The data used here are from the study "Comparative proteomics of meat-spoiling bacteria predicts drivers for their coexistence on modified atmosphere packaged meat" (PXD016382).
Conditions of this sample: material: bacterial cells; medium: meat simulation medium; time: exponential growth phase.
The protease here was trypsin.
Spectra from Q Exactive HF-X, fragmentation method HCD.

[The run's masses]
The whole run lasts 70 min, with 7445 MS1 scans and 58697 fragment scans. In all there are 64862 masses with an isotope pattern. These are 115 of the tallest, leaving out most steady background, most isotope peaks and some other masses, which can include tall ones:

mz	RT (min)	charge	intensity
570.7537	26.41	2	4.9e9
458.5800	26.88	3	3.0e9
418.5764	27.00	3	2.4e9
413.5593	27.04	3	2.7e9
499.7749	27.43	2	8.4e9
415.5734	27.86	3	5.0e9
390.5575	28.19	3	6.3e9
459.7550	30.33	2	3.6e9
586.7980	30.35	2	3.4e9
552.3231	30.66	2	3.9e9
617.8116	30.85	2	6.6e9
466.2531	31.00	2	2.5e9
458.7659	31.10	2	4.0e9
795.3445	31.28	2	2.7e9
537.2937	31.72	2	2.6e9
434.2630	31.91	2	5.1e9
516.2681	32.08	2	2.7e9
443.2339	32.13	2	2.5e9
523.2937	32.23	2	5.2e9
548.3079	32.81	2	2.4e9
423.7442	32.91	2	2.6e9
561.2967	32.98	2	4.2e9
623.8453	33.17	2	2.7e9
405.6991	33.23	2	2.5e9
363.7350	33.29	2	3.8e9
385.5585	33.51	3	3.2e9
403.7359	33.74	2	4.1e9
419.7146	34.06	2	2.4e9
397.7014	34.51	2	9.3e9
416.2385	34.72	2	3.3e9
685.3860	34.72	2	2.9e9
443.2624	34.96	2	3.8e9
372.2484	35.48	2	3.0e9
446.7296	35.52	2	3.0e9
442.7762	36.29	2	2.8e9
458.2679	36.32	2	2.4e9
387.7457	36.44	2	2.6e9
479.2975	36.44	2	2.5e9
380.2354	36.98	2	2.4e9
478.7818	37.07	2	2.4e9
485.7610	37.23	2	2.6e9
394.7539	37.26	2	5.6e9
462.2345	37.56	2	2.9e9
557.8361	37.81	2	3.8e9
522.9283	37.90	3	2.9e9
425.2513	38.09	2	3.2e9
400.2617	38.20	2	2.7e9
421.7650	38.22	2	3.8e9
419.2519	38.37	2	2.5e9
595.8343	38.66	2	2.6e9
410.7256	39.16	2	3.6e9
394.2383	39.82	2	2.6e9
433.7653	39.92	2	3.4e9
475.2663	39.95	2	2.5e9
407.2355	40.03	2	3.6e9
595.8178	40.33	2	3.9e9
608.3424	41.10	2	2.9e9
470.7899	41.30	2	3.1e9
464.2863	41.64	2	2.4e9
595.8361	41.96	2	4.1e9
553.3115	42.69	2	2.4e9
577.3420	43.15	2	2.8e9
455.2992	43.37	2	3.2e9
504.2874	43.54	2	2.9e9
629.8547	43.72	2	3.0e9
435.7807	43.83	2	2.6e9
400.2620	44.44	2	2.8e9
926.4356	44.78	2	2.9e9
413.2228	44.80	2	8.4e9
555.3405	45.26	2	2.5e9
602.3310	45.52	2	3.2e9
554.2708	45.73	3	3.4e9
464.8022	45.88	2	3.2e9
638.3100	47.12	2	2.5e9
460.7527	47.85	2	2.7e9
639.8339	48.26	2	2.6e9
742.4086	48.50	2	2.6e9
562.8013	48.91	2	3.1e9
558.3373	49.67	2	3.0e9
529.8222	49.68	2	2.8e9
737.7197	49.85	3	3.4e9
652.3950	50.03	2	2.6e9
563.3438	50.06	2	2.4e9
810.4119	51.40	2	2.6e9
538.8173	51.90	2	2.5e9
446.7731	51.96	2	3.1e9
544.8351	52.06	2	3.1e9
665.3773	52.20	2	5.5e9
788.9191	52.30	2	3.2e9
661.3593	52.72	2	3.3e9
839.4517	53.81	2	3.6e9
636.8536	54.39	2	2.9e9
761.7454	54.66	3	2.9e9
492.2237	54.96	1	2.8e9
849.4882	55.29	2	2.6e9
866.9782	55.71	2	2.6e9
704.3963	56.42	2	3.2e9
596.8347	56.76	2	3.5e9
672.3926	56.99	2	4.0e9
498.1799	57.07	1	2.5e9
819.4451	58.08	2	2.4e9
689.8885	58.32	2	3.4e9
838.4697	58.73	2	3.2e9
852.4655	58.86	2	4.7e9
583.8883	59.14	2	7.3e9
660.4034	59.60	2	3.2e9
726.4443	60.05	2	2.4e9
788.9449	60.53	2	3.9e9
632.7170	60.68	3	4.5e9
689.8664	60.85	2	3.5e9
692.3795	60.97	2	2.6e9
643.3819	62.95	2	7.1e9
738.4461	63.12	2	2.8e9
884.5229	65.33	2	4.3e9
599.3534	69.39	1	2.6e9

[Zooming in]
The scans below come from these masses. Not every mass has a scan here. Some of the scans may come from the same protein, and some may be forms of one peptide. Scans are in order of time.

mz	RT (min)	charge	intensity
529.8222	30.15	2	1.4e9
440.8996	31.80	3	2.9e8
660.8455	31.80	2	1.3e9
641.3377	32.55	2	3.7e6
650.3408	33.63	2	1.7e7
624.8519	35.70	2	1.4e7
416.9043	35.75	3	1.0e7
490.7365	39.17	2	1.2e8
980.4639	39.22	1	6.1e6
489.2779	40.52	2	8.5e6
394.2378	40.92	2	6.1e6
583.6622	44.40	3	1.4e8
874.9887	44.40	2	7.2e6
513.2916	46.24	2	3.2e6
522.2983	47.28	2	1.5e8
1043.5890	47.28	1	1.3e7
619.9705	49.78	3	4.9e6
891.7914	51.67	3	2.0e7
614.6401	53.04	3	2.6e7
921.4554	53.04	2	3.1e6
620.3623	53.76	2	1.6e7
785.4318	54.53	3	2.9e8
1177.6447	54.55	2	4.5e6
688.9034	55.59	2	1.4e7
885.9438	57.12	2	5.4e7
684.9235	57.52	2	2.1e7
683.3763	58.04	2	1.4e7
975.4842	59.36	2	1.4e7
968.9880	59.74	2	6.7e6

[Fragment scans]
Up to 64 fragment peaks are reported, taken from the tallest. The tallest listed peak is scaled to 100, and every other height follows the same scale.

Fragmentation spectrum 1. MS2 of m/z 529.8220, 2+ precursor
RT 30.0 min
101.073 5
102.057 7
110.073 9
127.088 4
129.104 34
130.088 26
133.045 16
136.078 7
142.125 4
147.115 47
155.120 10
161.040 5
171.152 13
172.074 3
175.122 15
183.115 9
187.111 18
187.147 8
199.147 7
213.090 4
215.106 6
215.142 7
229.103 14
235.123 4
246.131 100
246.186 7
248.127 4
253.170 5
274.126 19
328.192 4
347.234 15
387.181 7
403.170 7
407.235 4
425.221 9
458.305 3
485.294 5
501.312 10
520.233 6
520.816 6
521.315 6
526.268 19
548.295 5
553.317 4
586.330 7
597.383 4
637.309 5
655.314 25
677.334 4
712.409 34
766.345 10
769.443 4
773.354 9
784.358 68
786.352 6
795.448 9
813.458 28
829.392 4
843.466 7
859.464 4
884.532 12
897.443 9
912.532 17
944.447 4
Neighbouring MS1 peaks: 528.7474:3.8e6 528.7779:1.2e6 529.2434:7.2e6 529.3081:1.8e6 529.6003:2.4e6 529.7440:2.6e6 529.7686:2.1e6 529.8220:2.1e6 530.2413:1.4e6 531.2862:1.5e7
Leading candidate: IREVVDTVK
How sure: 98%
Competing matches: none in contention
Explained peaks: 147.115: y1, 246.186: y2, 347.234: y3, 597.383: b5, 712.409: b6, 813.458: b7, 407.235: b7^2, 912.532: b8, 129.104: y1-H2O, 130.088: y1-NH3, 253.170: b2-NH3, 795.448: b7-H2O, 884.532: a8, 520.816: parent-H2O^2, 521.315: parent-NH3^2, 328.192: EVV internal, 102.057: imm. E
Likely interfering peptide: C[+57.0215]LEETSYR, 2+, precursor 529.24. Ions: 175.122: y1, 274.126: b2, 403.170: b3, 425.221: y3, 526.268: y4, 655.314: y5, 784.358: y6, 897.443: y7

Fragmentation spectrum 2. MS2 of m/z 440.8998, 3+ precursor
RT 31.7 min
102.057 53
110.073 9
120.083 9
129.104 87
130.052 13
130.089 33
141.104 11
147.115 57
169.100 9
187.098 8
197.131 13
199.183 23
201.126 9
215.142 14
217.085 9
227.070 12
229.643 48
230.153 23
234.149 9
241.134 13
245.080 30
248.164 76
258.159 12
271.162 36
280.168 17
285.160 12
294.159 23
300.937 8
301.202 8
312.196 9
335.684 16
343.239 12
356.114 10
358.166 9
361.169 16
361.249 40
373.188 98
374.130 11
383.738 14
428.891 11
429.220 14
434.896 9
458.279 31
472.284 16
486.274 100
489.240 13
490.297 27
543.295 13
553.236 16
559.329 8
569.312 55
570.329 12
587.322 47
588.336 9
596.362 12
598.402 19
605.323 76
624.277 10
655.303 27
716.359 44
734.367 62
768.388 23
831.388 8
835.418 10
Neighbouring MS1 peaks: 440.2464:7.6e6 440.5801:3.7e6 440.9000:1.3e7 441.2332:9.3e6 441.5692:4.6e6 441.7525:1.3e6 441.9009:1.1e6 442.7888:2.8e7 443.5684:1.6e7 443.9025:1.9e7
Leading candidate: TRDLTEDELTK
How sure: 99%
Competing matches: none in contention
Explained peaks: 147.115: y1, 248.164: y2, 361.249: y3, 490.297: y4, 605.323: y5, 734.367: y6, 835.418: y7, 258.159: b2, 373.188: b3, 187.098: b3^2, 486.274: b4, 587.322: b5, 831.388: b7, 129.104: y1-H2O, 130.089: y1-NH3, 230.153: y2-H2O, 343.239: y3-H2O, 472.284: y4-H2O, 294.159: y5-H2O^2, 241.134: b2-NH3, 569.312: b5-H2O, 285.160: b5-H2O^2, 458.279: a4, 559.329: a5, 434.896: parent-H2O^3, 197.131: LT-H2O internal, 215.142: LT internal, 217.085: ED-CO internal, 227.070: ED-H2O internal, 245.080: ED internal, 358.166: DEL internal, 102.057: imm. E

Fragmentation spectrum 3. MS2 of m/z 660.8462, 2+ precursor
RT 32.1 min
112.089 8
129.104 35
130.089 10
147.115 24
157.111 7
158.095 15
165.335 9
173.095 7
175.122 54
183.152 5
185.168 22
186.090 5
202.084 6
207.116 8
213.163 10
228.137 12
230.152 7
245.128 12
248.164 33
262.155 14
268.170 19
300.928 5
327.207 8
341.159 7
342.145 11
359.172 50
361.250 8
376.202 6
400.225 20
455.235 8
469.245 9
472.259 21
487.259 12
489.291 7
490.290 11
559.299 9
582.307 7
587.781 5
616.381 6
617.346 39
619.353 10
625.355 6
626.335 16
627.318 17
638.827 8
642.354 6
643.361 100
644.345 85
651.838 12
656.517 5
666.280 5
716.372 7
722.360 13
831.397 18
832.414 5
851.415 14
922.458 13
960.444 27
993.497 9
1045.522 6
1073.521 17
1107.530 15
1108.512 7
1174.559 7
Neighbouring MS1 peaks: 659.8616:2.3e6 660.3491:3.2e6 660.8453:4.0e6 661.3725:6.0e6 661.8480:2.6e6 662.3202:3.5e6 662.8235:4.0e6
Same neutral mass as scan 2, in a different charge state and at about the same time. The peaks in common include that scan's b7, y1, y2, y3 and y4.
Leading candidate: TRDLTEDELTK
How sure: 99%
Competing matches: none in contention
Explained peaks: 147.115: y1, 248.164: y2, 361.250: y3, 490.290: y4, 716.372: b6, 831.397: b7, 960.444: b8, 1073.521: b9, 1174.559: b10, 587.781: b10^2, 129.104: y1-H2O, 130.089: y1-NH3, 230.152: y2-H2O, 359.172: y6-NH3^2, 1045.522: y9-H2O, 469.245: b4-NH3, 651.838: parent-H2O^2, 112.089: imm. R-NH3

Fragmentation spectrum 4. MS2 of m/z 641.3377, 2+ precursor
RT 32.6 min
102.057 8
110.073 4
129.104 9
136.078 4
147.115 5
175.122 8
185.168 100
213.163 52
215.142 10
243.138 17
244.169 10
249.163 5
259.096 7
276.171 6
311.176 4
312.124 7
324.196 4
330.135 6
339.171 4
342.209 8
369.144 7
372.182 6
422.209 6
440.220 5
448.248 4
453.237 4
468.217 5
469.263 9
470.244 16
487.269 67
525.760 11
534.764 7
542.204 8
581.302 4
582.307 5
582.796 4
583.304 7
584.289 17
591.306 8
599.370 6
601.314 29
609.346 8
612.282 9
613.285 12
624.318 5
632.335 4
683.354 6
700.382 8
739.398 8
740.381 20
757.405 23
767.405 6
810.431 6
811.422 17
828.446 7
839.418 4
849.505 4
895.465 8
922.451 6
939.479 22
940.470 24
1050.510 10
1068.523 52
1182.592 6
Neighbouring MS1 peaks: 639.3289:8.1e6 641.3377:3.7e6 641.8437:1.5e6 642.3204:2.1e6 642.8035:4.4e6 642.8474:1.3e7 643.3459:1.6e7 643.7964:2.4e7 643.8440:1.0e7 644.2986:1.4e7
Leading candidate: unidentified

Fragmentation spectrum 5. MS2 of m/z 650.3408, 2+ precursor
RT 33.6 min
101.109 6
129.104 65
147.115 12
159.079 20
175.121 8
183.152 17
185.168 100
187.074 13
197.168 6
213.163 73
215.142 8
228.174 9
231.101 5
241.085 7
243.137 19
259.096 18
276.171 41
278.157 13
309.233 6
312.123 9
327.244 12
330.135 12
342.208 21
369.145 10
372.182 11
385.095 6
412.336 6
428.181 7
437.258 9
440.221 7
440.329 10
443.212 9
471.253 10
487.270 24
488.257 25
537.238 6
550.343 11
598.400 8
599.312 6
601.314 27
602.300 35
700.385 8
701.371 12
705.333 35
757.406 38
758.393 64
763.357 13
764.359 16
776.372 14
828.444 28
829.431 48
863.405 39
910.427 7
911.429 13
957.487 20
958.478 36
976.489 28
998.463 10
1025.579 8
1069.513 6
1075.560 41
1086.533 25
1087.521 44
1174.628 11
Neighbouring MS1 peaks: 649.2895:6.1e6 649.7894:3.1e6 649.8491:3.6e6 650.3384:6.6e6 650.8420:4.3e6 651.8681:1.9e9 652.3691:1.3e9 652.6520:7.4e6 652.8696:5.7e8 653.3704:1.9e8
Leading candidate: VLEEAGVNPN[+0.9840]TR
How sure: 90%
Competing matches: VLEEAGVN[+0.9840]PNTR, probability 5%
Explained peaks, assuming the first: 175.121: y1, 276.171: y2, 488.257: y4, 602.300: y5, 701.371: y6, 758.393: y7, 829.431: y8, 958.478: y9, 1087.521: y10, 213.163: b2, 342.208: b3, 471.253: b4, 599.312: b6, 1069.513: y10-H2O, 185.168: a2, 312.123: EEA-H2O internal, 330.135: EEA internal, 372.182: LEE internal

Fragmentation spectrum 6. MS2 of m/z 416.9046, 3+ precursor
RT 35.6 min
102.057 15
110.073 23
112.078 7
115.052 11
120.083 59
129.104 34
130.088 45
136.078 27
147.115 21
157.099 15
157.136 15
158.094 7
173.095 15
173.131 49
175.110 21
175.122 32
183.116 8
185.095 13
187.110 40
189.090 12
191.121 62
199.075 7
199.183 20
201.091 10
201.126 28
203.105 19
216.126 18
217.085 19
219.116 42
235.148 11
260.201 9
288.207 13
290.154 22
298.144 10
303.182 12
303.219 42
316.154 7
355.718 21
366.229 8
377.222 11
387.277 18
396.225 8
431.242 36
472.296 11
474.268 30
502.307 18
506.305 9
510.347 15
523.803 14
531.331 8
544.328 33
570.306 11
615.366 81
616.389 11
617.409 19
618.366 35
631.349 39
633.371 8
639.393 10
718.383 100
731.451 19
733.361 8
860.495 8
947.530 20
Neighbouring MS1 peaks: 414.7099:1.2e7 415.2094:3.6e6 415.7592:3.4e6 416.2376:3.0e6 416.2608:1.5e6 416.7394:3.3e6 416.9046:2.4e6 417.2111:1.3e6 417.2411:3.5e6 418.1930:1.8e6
Leading candidate: TTVSELSLDKR
How sure: 99%
Competing matches: none in contention
Explained peaks: 175.122: y1, 303.219: y2, 531.331: y4, 618.366: y5, 731.451: y6, 366.229: y6^2, 860.495: y7, 947.530: y8, 474.268: y8^2, 523.803: y9^2, 203.105: b2, 158.094: y1-NH3, 185.095: b2-H2O, 175.110: a2, 102.057: imm. E

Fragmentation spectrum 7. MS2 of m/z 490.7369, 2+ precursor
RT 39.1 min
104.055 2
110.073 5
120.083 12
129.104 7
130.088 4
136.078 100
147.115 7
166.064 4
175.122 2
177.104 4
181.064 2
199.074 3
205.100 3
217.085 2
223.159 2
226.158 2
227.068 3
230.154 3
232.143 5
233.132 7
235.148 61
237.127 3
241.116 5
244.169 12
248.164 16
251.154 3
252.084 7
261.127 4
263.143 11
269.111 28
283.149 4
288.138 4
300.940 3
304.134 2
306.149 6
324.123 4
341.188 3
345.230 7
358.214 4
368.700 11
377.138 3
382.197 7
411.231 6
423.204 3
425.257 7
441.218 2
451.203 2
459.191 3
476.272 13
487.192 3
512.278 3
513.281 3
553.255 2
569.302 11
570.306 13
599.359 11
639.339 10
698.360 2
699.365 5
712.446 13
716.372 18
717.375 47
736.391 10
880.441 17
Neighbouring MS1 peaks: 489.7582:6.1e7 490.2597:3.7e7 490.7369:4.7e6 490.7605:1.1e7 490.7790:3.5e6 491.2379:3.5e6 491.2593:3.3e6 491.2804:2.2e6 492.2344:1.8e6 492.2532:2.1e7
Leading candidate: EDPYMLGR
How sure: 99%
Competing matches: none in contention
Explained peaks: 175.122: y1, 232.143: y2, 345.230: y3, 476.272: y4, 639.339: y5, 736.391: y6, 368.700: y6^2, 227.068: b2-H2O, 324.123: b3-H2O, 487.192: b4-H2O, 217.085: a2, 104.055: imm. M, 136.078: imm. Y

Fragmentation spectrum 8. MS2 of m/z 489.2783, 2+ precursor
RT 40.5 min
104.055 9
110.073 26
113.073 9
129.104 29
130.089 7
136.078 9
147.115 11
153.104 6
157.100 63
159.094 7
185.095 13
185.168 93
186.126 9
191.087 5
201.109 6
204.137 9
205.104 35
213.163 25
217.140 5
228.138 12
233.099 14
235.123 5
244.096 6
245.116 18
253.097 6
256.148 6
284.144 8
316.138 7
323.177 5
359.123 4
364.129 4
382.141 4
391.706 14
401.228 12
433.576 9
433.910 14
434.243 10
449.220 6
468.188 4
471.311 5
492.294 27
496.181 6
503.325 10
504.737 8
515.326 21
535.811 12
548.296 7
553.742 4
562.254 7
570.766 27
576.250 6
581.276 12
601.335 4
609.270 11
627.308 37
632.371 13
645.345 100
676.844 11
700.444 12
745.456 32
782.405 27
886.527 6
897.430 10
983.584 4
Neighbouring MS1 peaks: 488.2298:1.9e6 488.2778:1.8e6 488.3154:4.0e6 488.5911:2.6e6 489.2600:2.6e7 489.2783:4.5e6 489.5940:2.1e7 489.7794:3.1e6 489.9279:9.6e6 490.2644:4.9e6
Leading candidate: TMIESGLVK
How sure: 90%
Competing matches: none in contention
Explained peaks: 147.115: y1, 503.325: y5, 632.371: y6, 745.456: y7, 233.099: b2, 129.104: y1-H2O, 130.089: y1-NH3, 205.104: a2, 104.055: imm. M

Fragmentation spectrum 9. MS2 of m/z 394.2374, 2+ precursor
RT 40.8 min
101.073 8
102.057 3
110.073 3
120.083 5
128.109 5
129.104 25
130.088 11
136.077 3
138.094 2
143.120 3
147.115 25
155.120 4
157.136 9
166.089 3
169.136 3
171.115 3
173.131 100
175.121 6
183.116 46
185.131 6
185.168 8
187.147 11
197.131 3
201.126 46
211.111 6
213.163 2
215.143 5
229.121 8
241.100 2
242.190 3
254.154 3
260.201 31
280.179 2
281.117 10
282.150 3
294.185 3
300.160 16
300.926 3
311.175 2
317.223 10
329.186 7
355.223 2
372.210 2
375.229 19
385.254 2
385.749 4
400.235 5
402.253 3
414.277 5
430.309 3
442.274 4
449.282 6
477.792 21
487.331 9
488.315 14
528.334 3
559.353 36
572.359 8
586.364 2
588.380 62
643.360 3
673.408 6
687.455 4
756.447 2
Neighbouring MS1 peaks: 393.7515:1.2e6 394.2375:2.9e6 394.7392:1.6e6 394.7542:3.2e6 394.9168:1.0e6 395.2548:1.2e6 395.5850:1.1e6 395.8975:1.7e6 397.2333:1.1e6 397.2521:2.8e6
Leading candidate: EVALDIK
How sure: 99%
Competing matches: none in contention
Explained peaks: 147.115: y1, 260.201: y2, 375.229: y3, 488.315: y4, 559.353: y5, 280.179: y5^2, 229.121: b2, 300.160: b3, 129.104: y1-H2O, 130.088: y1-NH3, 242.190: y2-H2O, 211.111: b2-H2O, 282.150: b3-H2O, 102.057: a1, 201.126: a2
Likely interfering peptide: LVTLLDKPAGR, 3+, precursor 394.92. Ions: 175.121: y1, 213.163: b2, 400.235: y4, 528.334: y5, 643.360: y6, 756.447: y7

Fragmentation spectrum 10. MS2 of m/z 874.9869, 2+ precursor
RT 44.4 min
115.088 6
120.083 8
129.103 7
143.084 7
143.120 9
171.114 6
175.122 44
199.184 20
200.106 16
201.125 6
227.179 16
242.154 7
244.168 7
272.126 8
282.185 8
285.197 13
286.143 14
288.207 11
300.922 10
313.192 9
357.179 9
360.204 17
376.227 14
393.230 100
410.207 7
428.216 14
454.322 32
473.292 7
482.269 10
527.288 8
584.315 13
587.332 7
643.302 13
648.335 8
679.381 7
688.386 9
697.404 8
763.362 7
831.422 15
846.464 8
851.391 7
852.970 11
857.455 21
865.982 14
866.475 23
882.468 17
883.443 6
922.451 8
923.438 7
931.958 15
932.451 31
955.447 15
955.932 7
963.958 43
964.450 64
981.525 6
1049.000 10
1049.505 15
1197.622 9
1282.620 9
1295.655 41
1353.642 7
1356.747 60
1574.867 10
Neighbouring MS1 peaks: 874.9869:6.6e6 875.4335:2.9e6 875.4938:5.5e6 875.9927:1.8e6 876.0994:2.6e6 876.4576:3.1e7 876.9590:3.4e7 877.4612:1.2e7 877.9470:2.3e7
Leading candidate: IIARPYLGTNAADFAR
How sure: 90%
Competing matches: none in contention
Explained peaks: 175.122: y1, 393.230: y3, 922.451: y9, 1295.655: y12, 648.335: y12^2, 227.179: b2, 454.322: b4, 1356.747: b13, 1574.867: b15, 199.184: a2, 865.982: parent-H2O^2, 866.475: parent-NH3^2, 120.083: imm. F
Likely interfering peptide: AAGLDVGLPEGQM[+15.9949]GNSEVGHTNIGAGR, 3+, precursor 875.10. Ions: 143.084: b2, 200.106: b3, 313.192: b4, 360.204: y4, 473.292: y5, 527.288: b6, 584.315: b7, 587.332: y6, 688.386: y7, 882.468: y9, 1197.622: y12

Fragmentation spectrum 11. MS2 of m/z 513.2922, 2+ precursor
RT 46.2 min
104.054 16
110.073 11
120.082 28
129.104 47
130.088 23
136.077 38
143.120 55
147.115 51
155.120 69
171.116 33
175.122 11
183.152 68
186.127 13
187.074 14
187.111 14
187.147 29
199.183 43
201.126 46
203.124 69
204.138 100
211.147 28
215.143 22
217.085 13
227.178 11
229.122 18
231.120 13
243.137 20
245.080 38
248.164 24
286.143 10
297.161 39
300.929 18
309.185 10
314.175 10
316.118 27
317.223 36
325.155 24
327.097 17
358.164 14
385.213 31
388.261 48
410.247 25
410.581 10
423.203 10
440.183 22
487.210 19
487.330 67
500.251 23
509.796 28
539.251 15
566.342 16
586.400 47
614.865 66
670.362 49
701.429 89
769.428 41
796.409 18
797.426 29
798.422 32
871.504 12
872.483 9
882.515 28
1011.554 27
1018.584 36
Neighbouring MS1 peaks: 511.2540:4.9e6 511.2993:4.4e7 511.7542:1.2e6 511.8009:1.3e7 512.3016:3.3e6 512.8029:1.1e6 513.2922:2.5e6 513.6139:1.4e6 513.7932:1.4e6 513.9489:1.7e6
Leading candidate: D[-18.0106]GGLDVVAIGK
How sure: 85%
Competing matches: anything else, probability 15%
Explained peaks: 147.115: y1, 204.138: y2, 317.223: y3, 388.261: y4, 487.330: y5, 586.400: y6, 701.429: y7, 325.155: b4, 440.183: b5, 539.251: b6, 129.104: y1-H2O, 130.088: y1-NH3, 186.127: y2-H2O, 187.111: y2-NH3, 297.161: a4, 286.143: GLD internal, 314.175: DVV internal, 385.213: GLDV internal

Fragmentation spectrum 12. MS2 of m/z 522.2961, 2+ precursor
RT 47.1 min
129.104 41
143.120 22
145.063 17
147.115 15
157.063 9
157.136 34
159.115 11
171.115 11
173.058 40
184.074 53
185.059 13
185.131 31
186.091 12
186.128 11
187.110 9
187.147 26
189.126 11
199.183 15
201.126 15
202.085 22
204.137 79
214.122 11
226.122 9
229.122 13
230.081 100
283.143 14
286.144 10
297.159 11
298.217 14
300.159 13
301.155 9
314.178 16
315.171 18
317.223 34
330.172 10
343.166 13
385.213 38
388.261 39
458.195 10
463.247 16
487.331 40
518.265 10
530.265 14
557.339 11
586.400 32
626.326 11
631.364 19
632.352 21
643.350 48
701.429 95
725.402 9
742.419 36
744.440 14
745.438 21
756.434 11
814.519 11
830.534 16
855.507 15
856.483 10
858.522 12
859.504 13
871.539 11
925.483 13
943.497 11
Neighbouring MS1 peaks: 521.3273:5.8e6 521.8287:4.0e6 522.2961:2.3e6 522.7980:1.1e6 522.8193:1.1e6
Relative to scan 11, this peptide measures about 18.01 Da heavier. Recurring here: that scan's y1, y2, y3, y4, y5, y6 and y7. Moved by the same mass: that scan's b4 to 343.166, b5 to 458.195.
Leading candidate: DGGLDVVAIGK
How sure: 99%
Competing matches: none in contention
Explained peaks: 147.115: y1, 204.137: y2, 317.223: y3, 388.261: y4, 487.331: y5, 586.400: y6, 701.429: y7, 814.519: y8, 871.539: y9, 173.058: b2, 230.081: b3, 343.166: b4, 458.195: b5, 129.104: y1-H2O, 186.128: y2-H2O, 187.110: y2-NH3, 145.063: a2, 202.085: a3, 315.171: a4, 143.120: GL-CO internal, 157.136: AI-CO internal, 171.115: GL internal, 185.131: AI internal, 201.126: LD-CO internal, 229.122: LD internal, 286.144: GLD internal, 314.178: DVV internal, 385.213: GLDV internal

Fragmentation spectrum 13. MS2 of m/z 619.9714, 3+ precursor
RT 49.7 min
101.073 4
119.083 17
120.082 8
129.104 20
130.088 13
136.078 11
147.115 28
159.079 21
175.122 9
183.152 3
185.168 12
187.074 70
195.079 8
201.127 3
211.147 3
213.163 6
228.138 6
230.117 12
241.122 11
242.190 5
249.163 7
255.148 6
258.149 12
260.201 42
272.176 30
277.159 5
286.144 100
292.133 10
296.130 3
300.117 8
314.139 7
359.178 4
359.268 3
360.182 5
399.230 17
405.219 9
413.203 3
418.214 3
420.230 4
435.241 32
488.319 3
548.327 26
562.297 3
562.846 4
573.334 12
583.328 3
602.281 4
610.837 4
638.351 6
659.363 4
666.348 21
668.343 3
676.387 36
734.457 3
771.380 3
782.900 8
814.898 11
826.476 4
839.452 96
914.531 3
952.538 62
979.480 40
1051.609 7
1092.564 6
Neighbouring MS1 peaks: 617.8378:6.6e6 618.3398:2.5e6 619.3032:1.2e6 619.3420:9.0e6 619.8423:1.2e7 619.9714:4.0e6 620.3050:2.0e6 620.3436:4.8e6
Leading candidate: TQSNM[+15.9949]DGMDKFVEVLK
How sure: 80%
Competing matches: TQSNMDGM[+15.9949]DKFVEVLK, probability 10%
Explained peaks, assuming the first: 147.115: y1, 260.201: y2, 359.268: y3, 488.319: y4, 734.457: y6, 583.328: y10^2, 771.380: y13^2, 814.898: y14^2, 230.117: b2, 129.104: y1-H2O, 130.088: y1-NH3, 242.190: y2-H2O, 782.900: y14-CH4SO^2, 101.073: imm. Q, 120.082: imm. F

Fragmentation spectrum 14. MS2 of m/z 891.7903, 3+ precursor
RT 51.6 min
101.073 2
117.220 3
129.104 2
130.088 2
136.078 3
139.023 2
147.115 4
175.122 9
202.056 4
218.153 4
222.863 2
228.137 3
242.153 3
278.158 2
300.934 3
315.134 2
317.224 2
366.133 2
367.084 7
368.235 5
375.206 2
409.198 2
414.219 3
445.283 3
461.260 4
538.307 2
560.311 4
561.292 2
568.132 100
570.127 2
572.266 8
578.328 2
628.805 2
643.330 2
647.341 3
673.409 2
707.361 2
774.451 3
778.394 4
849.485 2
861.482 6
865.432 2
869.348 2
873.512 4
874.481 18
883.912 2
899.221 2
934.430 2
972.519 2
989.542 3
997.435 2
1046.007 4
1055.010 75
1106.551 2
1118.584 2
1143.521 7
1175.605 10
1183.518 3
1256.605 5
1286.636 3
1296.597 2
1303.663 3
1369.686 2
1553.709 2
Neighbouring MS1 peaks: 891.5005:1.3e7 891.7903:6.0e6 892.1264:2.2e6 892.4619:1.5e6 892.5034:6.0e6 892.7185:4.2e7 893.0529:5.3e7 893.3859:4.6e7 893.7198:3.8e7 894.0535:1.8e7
Leading candidate: INHNVEASYDLLQGEQSTLDQVAK at M+1
How sure: 99%
Competing matches: none in contention
Explained peaks: 147.115: y1, 218.153: y2, 317.224: y3, 445.283: y4, 560.311: y5, 774.451: y7, 861.482: y8, 989.542: y9, 1118.584: y10, 1175.605: y11, 1303.663: y12, 228.137: b2, 707.361: b6, 778.394: b7, 865.432: b8, 1143.521: b10, 572.266: b10^2, 1256.605: b11, 628.805: b11^2, 1369.686: b12, 129.104: y1-H2O, 130.088: y1-NH3, 972.519: y9-NH3, 1286.636: y12-NH3, 643.330: y12-H2O^2, 561.292: b5-NH3, 315.134: QGE internal, 366.133: SYD internal, 101.073: imm. Q, 136.078: imm. Y

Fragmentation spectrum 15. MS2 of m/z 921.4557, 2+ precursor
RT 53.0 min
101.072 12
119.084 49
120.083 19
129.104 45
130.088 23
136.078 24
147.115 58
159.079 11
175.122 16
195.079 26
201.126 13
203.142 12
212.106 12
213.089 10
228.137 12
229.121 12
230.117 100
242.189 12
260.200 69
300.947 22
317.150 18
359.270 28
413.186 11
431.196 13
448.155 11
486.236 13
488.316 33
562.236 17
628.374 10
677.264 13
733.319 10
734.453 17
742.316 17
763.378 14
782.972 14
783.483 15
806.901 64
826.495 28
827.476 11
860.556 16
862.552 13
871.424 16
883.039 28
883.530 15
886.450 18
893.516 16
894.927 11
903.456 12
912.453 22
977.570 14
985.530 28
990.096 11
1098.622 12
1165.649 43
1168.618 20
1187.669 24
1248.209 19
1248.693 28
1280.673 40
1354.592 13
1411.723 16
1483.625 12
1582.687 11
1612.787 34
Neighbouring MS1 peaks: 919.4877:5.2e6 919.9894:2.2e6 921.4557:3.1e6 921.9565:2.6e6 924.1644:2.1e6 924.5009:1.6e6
Leading candidate: TQSNMDGMDKFVEVLK
How sure: 99%
Competing matches: none in contention
Explained peaks: 147.115: y1, 260.200: y2, 359.270: y3, 488.316: y4, 734.453: y6, 862.552: y7, 977.570: y8, 1165.649: y10, 1280.673: y11, 1411.723: y12, 763.378: y13^2, 1612.787: y14, 806.901: y14^2, 230.117: b2, 317.150: b3, 431.196: b4, 562.236: b5, 677.264: b6, 1354.592: b12, 1483.625: b13, 742.316: b13^2, 1582.687: b14, 129.104: y1-H2O, 130.088: y1-NH3, 242.189: y2-H2O, 212.106: b2-H2O, 213.089: b2-NH3, 413.186: b4-H2O, 733.319: b13-H2O^2, 912.453: parent-H2O^2, 201.126: VE-CO internal, 229.121: VE internal, 448.155: SNMD internal, 101.072: imm. Q, 120.083: imm. F

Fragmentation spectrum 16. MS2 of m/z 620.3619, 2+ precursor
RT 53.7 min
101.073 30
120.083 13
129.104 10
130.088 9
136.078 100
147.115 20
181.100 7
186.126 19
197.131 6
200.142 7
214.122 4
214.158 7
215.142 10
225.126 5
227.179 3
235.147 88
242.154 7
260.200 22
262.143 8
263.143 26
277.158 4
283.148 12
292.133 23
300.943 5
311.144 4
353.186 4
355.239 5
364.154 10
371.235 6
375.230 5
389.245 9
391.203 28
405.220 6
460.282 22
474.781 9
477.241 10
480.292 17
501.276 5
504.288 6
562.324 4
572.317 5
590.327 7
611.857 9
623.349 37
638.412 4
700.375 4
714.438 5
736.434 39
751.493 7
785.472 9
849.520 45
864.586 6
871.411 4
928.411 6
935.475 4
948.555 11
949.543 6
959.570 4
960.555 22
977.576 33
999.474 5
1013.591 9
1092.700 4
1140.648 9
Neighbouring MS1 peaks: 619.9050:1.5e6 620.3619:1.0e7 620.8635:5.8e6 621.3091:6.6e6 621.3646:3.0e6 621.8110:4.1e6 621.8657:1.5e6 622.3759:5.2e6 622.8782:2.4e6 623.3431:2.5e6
Leading candidate: VYQLLYAELK
How sure: 99%
Competing matches: none in contention
Explained peaks: 147.115: y1, 260.200: y2, 389.245: y3, 460.282: y4, 623.349: y5, 736.434: y6, 849.520: y7, 977.576: y8, 1140.648: y9, 263.143: b2, 391.203: b3, 504.288: b4, 129.104: y1-H2O, 130.088: y1-NH3, 371.235: y3-H2O, 959.570: y8-H2O, 960.555: y8-NH3, 480.292: y8-H2O^2, 235.147: a2, 214.158: QL-CO internal, 227.179: LL internal, 242.154: QL internal, 277.158: LY internal, 292.133: YQ internal, 355.239: QLL internal, 364.154: YAE internal, 405.220: YQL internal, 477.241: LYAE internal, 101.073: imm. Q, 136.078: imm. Y
Likely interfering peptide: RLPSALLLLDK, 2+, precursor 619.90. Ions: 262.143: y2, 375.230: y3, 638.412: b6, 751.493: b7, 1092.700: b10

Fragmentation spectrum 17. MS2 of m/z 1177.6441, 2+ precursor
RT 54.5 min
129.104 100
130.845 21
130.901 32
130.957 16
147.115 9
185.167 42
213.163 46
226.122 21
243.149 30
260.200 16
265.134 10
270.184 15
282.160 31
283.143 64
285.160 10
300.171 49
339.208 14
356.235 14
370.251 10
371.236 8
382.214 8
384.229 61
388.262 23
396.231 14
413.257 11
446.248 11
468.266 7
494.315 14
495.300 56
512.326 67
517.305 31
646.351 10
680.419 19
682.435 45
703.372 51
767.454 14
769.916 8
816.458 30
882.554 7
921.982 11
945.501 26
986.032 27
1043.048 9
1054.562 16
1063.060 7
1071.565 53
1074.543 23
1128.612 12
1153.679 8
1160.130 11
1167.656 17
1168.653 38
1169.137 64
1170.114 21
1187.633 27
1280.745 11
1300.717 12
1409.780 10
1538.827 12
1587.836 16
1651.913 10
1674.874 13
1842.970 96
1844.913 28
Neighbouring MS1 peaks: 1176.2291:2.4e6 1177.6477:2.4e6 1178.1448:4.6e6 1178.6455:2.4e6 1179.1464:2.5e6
Leading candidate: VIGNKPASGTEILEELGEEQLK
How sure: 99%
Competing matches: none in contention
Explained peaks: 147.115: y1, 260.200: y2, 388.262: y3, 517.305: y4, 646.351: y5, 703.372: y6, 816.458: y7, 945.501: y8, 1074.543: y9, 1187.633: y10, 1300.717: y11, 1587.836: y14, 1674.874: y15, 1842.970: y17, 921.982: y17^2, 986.032: y18^2, 1043.048: y19^2, 1071.565: y20^2, 213.163: b2, 270.184: b3, 384.229: b4, 512.326: b5, 680.419: b7, 767.454: b8, 1054.562: b11, 1167.656: b12, 1280.745: b13, 1409.780: b14, 1538.827: b15, 769.916: b15^2, 1651.913: b16, 129.104: y1-H2O, 370.251: y3-H2O, 371.236: y3-NH3, 1063.060: y20-NH3^2, 494.315: b5-H2O, 495.300: b5-NH3, 185.167: a2, 356.235: a4, 1169.137: parent-NH3^2, 243.149: NK internal, 285.160: IGN internal, 300.171: GNK internal, 413.257: IGNK internal

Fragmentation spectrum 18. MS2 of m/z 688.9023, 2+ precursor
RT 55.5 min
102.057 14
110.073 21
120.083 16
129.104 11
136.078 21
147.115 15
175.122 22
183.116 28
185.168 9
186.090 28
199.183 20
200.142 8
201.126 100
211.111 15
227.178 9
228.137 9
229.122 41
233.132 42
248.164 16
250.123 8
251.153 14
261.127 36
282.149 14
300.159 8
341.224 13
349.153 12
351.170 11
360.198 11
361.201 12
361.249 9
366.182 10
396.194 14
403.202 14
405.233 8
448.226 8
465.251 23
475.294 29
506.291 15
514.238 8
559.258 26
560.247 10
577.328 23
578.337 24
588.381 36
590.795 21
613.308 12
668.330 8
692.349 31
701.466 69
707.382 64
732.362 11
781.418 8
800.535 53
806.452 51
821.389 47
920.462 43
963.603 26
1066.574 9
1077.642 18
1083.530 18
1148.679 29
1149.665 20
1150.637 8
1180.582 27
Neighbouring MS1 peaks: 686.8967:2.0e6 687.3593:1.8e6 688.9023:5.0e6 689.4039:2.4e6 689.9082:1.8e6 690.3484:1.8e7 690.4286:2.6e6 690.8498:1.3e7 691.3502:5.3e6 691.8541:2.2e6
Leading candidate: EVANYVILNLTK
How sure: 99%
Competing matches: none in contention
Explained peaks: 147.115: y1, 248.164: y2, 361.249: y3, 475.294: y4, 588.381: y5, 701.466: y6, 800.535: y7, 963.603: y8, 1077.642: y9, 1148.679: y10, 229.122: b2, 300.159: b3, 129.104: y1-H2O, 211.111: b2-H2O, 282.149: b3-H2O, 396.194: b4-H2O, 559.258: b5-H2O, 560.247: b5-NH3, 102.057: a1, 201.126: a2, 341.224: ILN internal, 349.153: ANY internal, 448.226: VANY internal, 136.078: imm. Y

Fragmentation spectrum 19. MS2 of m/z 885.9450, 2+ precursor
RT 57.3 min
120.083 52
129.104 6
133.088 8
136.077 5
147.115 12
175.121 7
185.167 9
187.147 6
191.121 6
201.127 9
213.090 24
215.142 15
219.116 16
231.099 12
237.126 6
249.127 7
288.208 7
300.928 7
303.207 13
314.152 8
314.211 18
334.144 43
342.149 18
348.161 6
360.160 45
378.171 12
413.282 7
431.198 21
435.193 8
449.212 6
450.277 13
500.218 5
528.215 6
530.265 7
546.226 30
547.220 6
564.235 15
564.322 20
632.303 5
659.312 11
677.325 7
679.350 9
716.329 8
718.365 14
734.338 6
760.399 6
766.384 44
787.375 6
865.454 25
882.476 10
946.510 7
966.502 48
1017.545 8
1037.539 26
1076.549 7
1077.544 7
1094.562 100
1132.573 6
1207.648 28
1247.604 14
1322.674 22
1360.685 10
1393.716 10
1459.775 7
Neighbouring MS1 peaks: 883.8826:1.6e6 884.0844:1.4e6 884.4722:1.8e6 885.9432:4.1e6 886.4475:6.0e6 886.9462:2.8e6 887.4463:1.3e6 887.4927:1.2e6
Leading candidate: ETFADLGATVSDNFGVK
How sure: 99%
Competing matches: none in contention
Explained peaks: 147.115: y1, 303.207: y3, 450.277: y4, 564.322: y5, 679.350: y6, 766.384: y7, 865.454: y8, 966.502: y9, 1037.539: y10, 1094.562: y11, 1207.648: y12, 1322.674: y13, 1393.716: y14, 231.099: b2, 378.171: b3, 449.212: b4, 564.235: b5, 677.325: b6, 734.338: b7, 129.104: y1-H2O, 1076.549: y11-H2O, 1077.544: y11-NH3, 213.090: b2-H2O, 360.160: b3-H2O, 431.198: b4-H2O, 546.226: b5-H2O, 659.312: b6-H2O, 716.329: b7-H2O, 787.375: b8-H2O, 191.121: FA-CO internal, 201.127: TV internal, 219.116: FA internal, 249.127: TF internal, 334.144: FAD internal, 435.193: TFAD internal, 120.083: imm. F

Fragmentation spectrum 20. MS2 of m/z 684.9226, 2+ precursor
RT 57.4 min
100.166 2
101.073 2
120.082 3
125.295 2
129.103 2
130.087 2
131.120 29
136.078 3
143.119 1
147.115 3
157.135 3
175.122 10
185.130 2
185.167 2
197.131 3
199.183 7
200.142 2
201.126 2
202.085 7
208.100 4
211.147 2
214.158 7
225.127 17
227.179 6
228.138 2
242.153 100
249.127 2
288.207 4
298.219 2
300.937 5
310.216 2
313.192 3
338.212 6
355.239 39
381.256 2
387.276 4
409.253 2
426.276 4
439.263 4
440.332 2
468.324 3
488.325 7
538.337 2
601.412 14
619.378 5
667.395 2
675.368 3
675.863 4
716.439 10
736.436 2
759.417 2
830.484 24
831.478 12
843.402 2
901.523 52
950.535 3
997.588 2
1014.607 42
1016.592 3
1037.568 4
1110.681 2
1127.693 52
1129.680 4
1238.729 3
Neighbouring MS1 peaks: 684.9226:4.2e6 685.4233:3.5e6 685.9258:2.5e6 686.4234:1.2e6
Leading candidate: LQLLANDLTVIR
How sure: 99%
Competing matches: none in contention
Explained peaks: 175.122: y1, 288.207: y2, 387.276: y3, 488.325: y4, 601.412: y5, 716.439: y6, 830.484: y7, 901.523: y8, 1014.607: y9, 1127.693: y10, 242.153: b2, 355.239: b3, 468.324: b4, 997.588: y9-NH3, 1238.729: y11-NH3, 619.378: y11-H2O^2, 225.127: b2-NH3, 338.212: b3-NH3, 214.158: a2, 440.332: a4, 157.135: LA-CO internal, 185.130: LA internal, 199.183: LL-CO internal, 201.126: TV internal, 227.179: LL internal, 298.219: LLA internal, 426.276: QLLA internal, 101.073: imm. Q

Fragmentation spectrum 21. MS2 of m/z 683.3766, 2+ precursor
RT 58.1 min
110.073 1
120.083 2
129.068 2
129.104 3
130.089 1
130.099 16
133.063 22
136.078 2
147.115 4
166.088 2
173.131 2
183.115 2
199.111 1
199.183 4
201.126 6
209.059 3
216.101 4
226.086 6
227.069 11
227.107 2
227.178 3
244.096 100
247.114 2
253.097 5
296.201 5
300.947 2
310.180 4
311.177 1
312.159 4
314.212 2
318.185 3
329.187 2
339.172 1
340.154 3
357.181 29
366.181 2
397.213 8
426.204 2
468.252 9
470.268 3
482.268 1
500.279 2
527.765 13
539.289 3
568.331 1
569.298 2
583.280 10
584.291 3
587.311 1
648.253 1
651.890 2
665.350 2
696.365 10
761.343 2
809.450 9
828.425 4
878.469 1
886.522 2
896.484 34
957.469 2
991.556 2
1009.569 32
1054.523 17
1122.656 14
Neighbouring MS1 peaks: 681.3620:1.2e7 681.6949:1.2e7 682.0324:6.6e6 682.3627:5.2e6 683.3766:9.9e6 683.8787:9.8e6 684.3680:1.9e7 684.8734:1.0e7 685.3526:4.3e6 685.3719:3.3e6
Leading candidate: DQILSLIDASYK
How sure: 99%
Competing matches: none in contention
Explained peaks: 147.115: y1, 310.180: y2, 397.213: y3, 468.252: y4, 583.280: y5, 696.365: y6, 809.450: y7, 896.484: y8, 1009.569: y9, 1122.656: y10, 244.096: b2, 357.181: b3, 470.268: b4, 129.104: y1-H2O, 130.089: y1-NH3, 878.469: y8-H2O, 991.556: y9-H2O, 226.086: b2-H2O, 227.069: b2-NH3, 339.172: b3-H2O, 340.154: b3-NH3, 539.289: b5-H2O, 216.101: a2, 329.187: a3, 173.131: LS-CO internal, 183.115: LS-H2O internal, 199.183: IL-CO internal, 201.126: LS internal, 227.178: IL internal, 296.201: ILS-H2O internal, 314.212: ILS internal, 136.078: imm. Y

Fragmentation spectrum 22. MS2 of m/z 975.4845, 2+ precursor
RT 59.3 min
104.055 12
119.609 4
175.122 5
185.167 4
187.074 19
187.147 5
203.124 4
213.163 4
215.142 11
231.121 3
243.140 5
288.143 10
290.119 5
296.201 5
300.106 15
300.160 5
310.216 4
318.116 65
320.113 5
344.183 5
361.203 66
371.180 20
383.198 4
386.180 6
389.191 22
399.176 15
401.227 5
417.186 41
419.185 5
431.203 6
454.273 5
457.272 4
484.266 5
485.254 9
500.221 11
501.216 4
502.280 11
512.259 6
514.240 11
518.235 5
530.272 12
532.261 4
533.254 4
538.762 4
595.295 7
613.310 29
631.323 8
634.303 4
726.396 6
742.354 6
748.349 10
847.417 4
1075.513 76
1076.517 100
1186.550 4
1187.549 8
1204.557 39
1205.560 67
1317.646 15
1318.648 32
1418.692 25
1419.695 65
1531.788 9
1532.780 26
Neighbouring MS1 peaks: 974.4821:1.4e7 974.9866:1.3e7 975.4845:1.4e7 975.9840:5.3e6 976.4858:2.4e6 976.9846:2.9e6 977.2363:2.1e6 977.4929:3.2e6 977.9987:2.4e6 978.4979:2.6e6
Leading candidate: none found

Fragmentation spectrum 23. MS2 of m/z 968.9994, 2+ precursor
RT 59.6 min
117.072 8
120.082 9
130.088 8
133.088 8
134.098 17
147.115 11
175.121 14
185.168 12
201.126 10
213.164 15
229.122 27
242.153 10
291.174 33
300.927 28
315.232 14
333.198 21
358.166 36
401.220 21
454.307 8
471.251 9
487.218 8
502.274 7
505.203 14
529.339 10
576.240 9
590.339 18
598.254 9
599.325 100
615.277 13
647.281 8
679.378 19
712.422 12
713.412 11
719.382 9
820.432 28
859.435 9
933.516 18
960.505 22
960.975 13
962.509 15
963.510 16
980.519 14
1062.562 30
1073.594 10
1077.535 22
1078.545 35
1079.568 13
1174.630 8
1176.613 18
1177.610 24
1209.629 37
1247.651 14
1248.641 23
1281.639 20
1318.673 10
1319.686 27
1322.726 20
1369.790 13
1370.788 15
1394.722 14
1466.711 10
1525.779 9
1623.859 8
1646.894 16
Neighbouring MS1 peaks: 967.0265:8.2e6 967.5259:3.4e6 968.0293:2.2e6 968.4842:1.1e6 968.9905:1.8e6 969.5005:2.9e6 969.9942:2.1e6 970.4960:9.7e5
Leading candidate: IDSNGQLFEITEGSIWK
How sure: 99%
Competing matches: none in contention
Explained peaks: 147.115: y1, 333.198: y2, 590.339: y5, 719.382: y6, 820.432: y7, 933.516: y8, 1062.562: y9, 1209.629: y10, 1322.726: y11, 229.122: b2, 487.218: b5, 615.277: b6, 130.088: y1-NH3, 598.254: b6-NH3, 201.126: a2, 120.082: imm. F
Likely interfering peptide: IDELM[+15.9949]AAVDSYIPTPER, 2+, precursor 968.48. Ions: 175.121: y1, 358.166: b3, 401.220: y3, 471.251: b4, 599.325: y5, 859.435: b8, 962.509: y8, 1077.535: y9, 1176.613: y10, 1247.651: y11

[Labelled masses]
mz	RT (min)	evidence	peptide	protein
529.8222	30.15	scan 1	IREVVDTVK	rpsM
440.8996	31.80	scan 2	TRDLTEDELTK	rpsM
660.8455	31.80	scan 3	TRDLTEDELTK	rpsM
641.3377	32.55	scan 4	no label	-
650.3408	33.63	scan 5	VLEEAGVNPN[+0.9840]TR (site uncertain)	rpsM
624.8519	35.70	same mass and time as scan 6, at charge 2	TTVSELSLDKR	recN
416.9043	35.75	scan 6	TTVSELSLDKR	recN
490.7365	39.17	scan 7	EDPYMLGR	deoB
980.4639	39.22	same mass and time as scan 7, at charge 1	EDPYMLGR	deoB
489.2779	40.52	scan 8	TMIESGLVK	RNA-binding protein (A0A1D2L7J5)
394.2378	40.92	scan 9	EVALDIK	rpsM
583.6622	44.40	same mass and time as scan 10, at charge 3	IIARPYLGTNAADFAR	deoB
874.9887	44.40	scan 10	IIARPYLGTNAADFAR	deoB
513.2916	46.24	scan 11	D[-18.0106]GGLDVVAIGK	deoB
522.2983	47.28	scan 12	DGGLDVVAIGK	deoB
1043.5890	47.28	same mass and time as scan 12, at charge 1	DGGLDVVAIGK	deoB
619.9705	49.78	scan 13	TQSNM[+15.9949]DGMDKFVEVLK (site uncertain)	deoB
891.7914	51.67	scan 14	INHNVEASYDLLQGEQSTLDQVAK at M+1	recN
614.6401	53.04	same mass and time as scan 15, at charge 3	TQSNMDGMDKFVEVLK	deoB
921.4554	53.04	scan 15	TQSNMDGMDKFVEVLK	deoB
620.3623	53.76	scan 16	VYQLLYAELK	recN
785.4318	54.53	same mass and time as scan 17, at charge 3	VIGNKPASGTEILEELGEEQLK	deoB
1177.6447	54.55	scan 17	VIGNKPASGTEILEELGEEQLK	deoB
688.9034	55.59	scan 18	EVANYVILNLTK	RNA-binding protein (A0A1D2L7J5)
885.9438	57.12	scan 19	ETFADLGATVSDNFGVK	deoB
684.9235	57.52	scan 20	LQLLANDLTVIR	recN
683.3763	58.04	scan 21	DQILSLIDASYK	MEKHLA domain-containing protein (A0A291BXK8)
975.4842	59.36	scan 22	no label	-
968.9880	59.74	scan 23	IDSNGQLFEITEGSIWK	MEKHLA domain-containing protein (A0A291BXK8)

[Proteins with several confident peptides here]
- Scans 1, 2, 3, 5 and 9: 4 peptides of Small ribosomal subunit protein uS13 (rpsM, A0A1D2JVK1). These scans cover residues 33-64 and 72-78 of its 121 residues.
- Scans 6, 14, 16 and 20: 4 peptides of DNA repair protein RecN (recN, A0A1D2LNW0). These scans cover residues 161-170, 226-249, 358-369 and 515-525 of its 560 residues.
- Scans 7, 10, 11, 12, 13, 15, 17 and 19: 6 peptides of Phosphopentomutase (deoB, A0A1D2KBN2). These scans cover residues 125-146, 187-210, 232-242, 258-273 and 365-381 of its 394 residues.
- Scans 8 and 18: 2 peptides of RNA-binding protein (CNY62_02150, A0A1D2L7J5). These scans cover residues 138-149 and 201-209 of its 257 residues.
- Scans 21 and 23: 2 peptides of MEKHLA domain-containing protein (CNY62_05715, A0A291BXK8). These scans cover residues 10-21 and 118-134 of its 159 residues.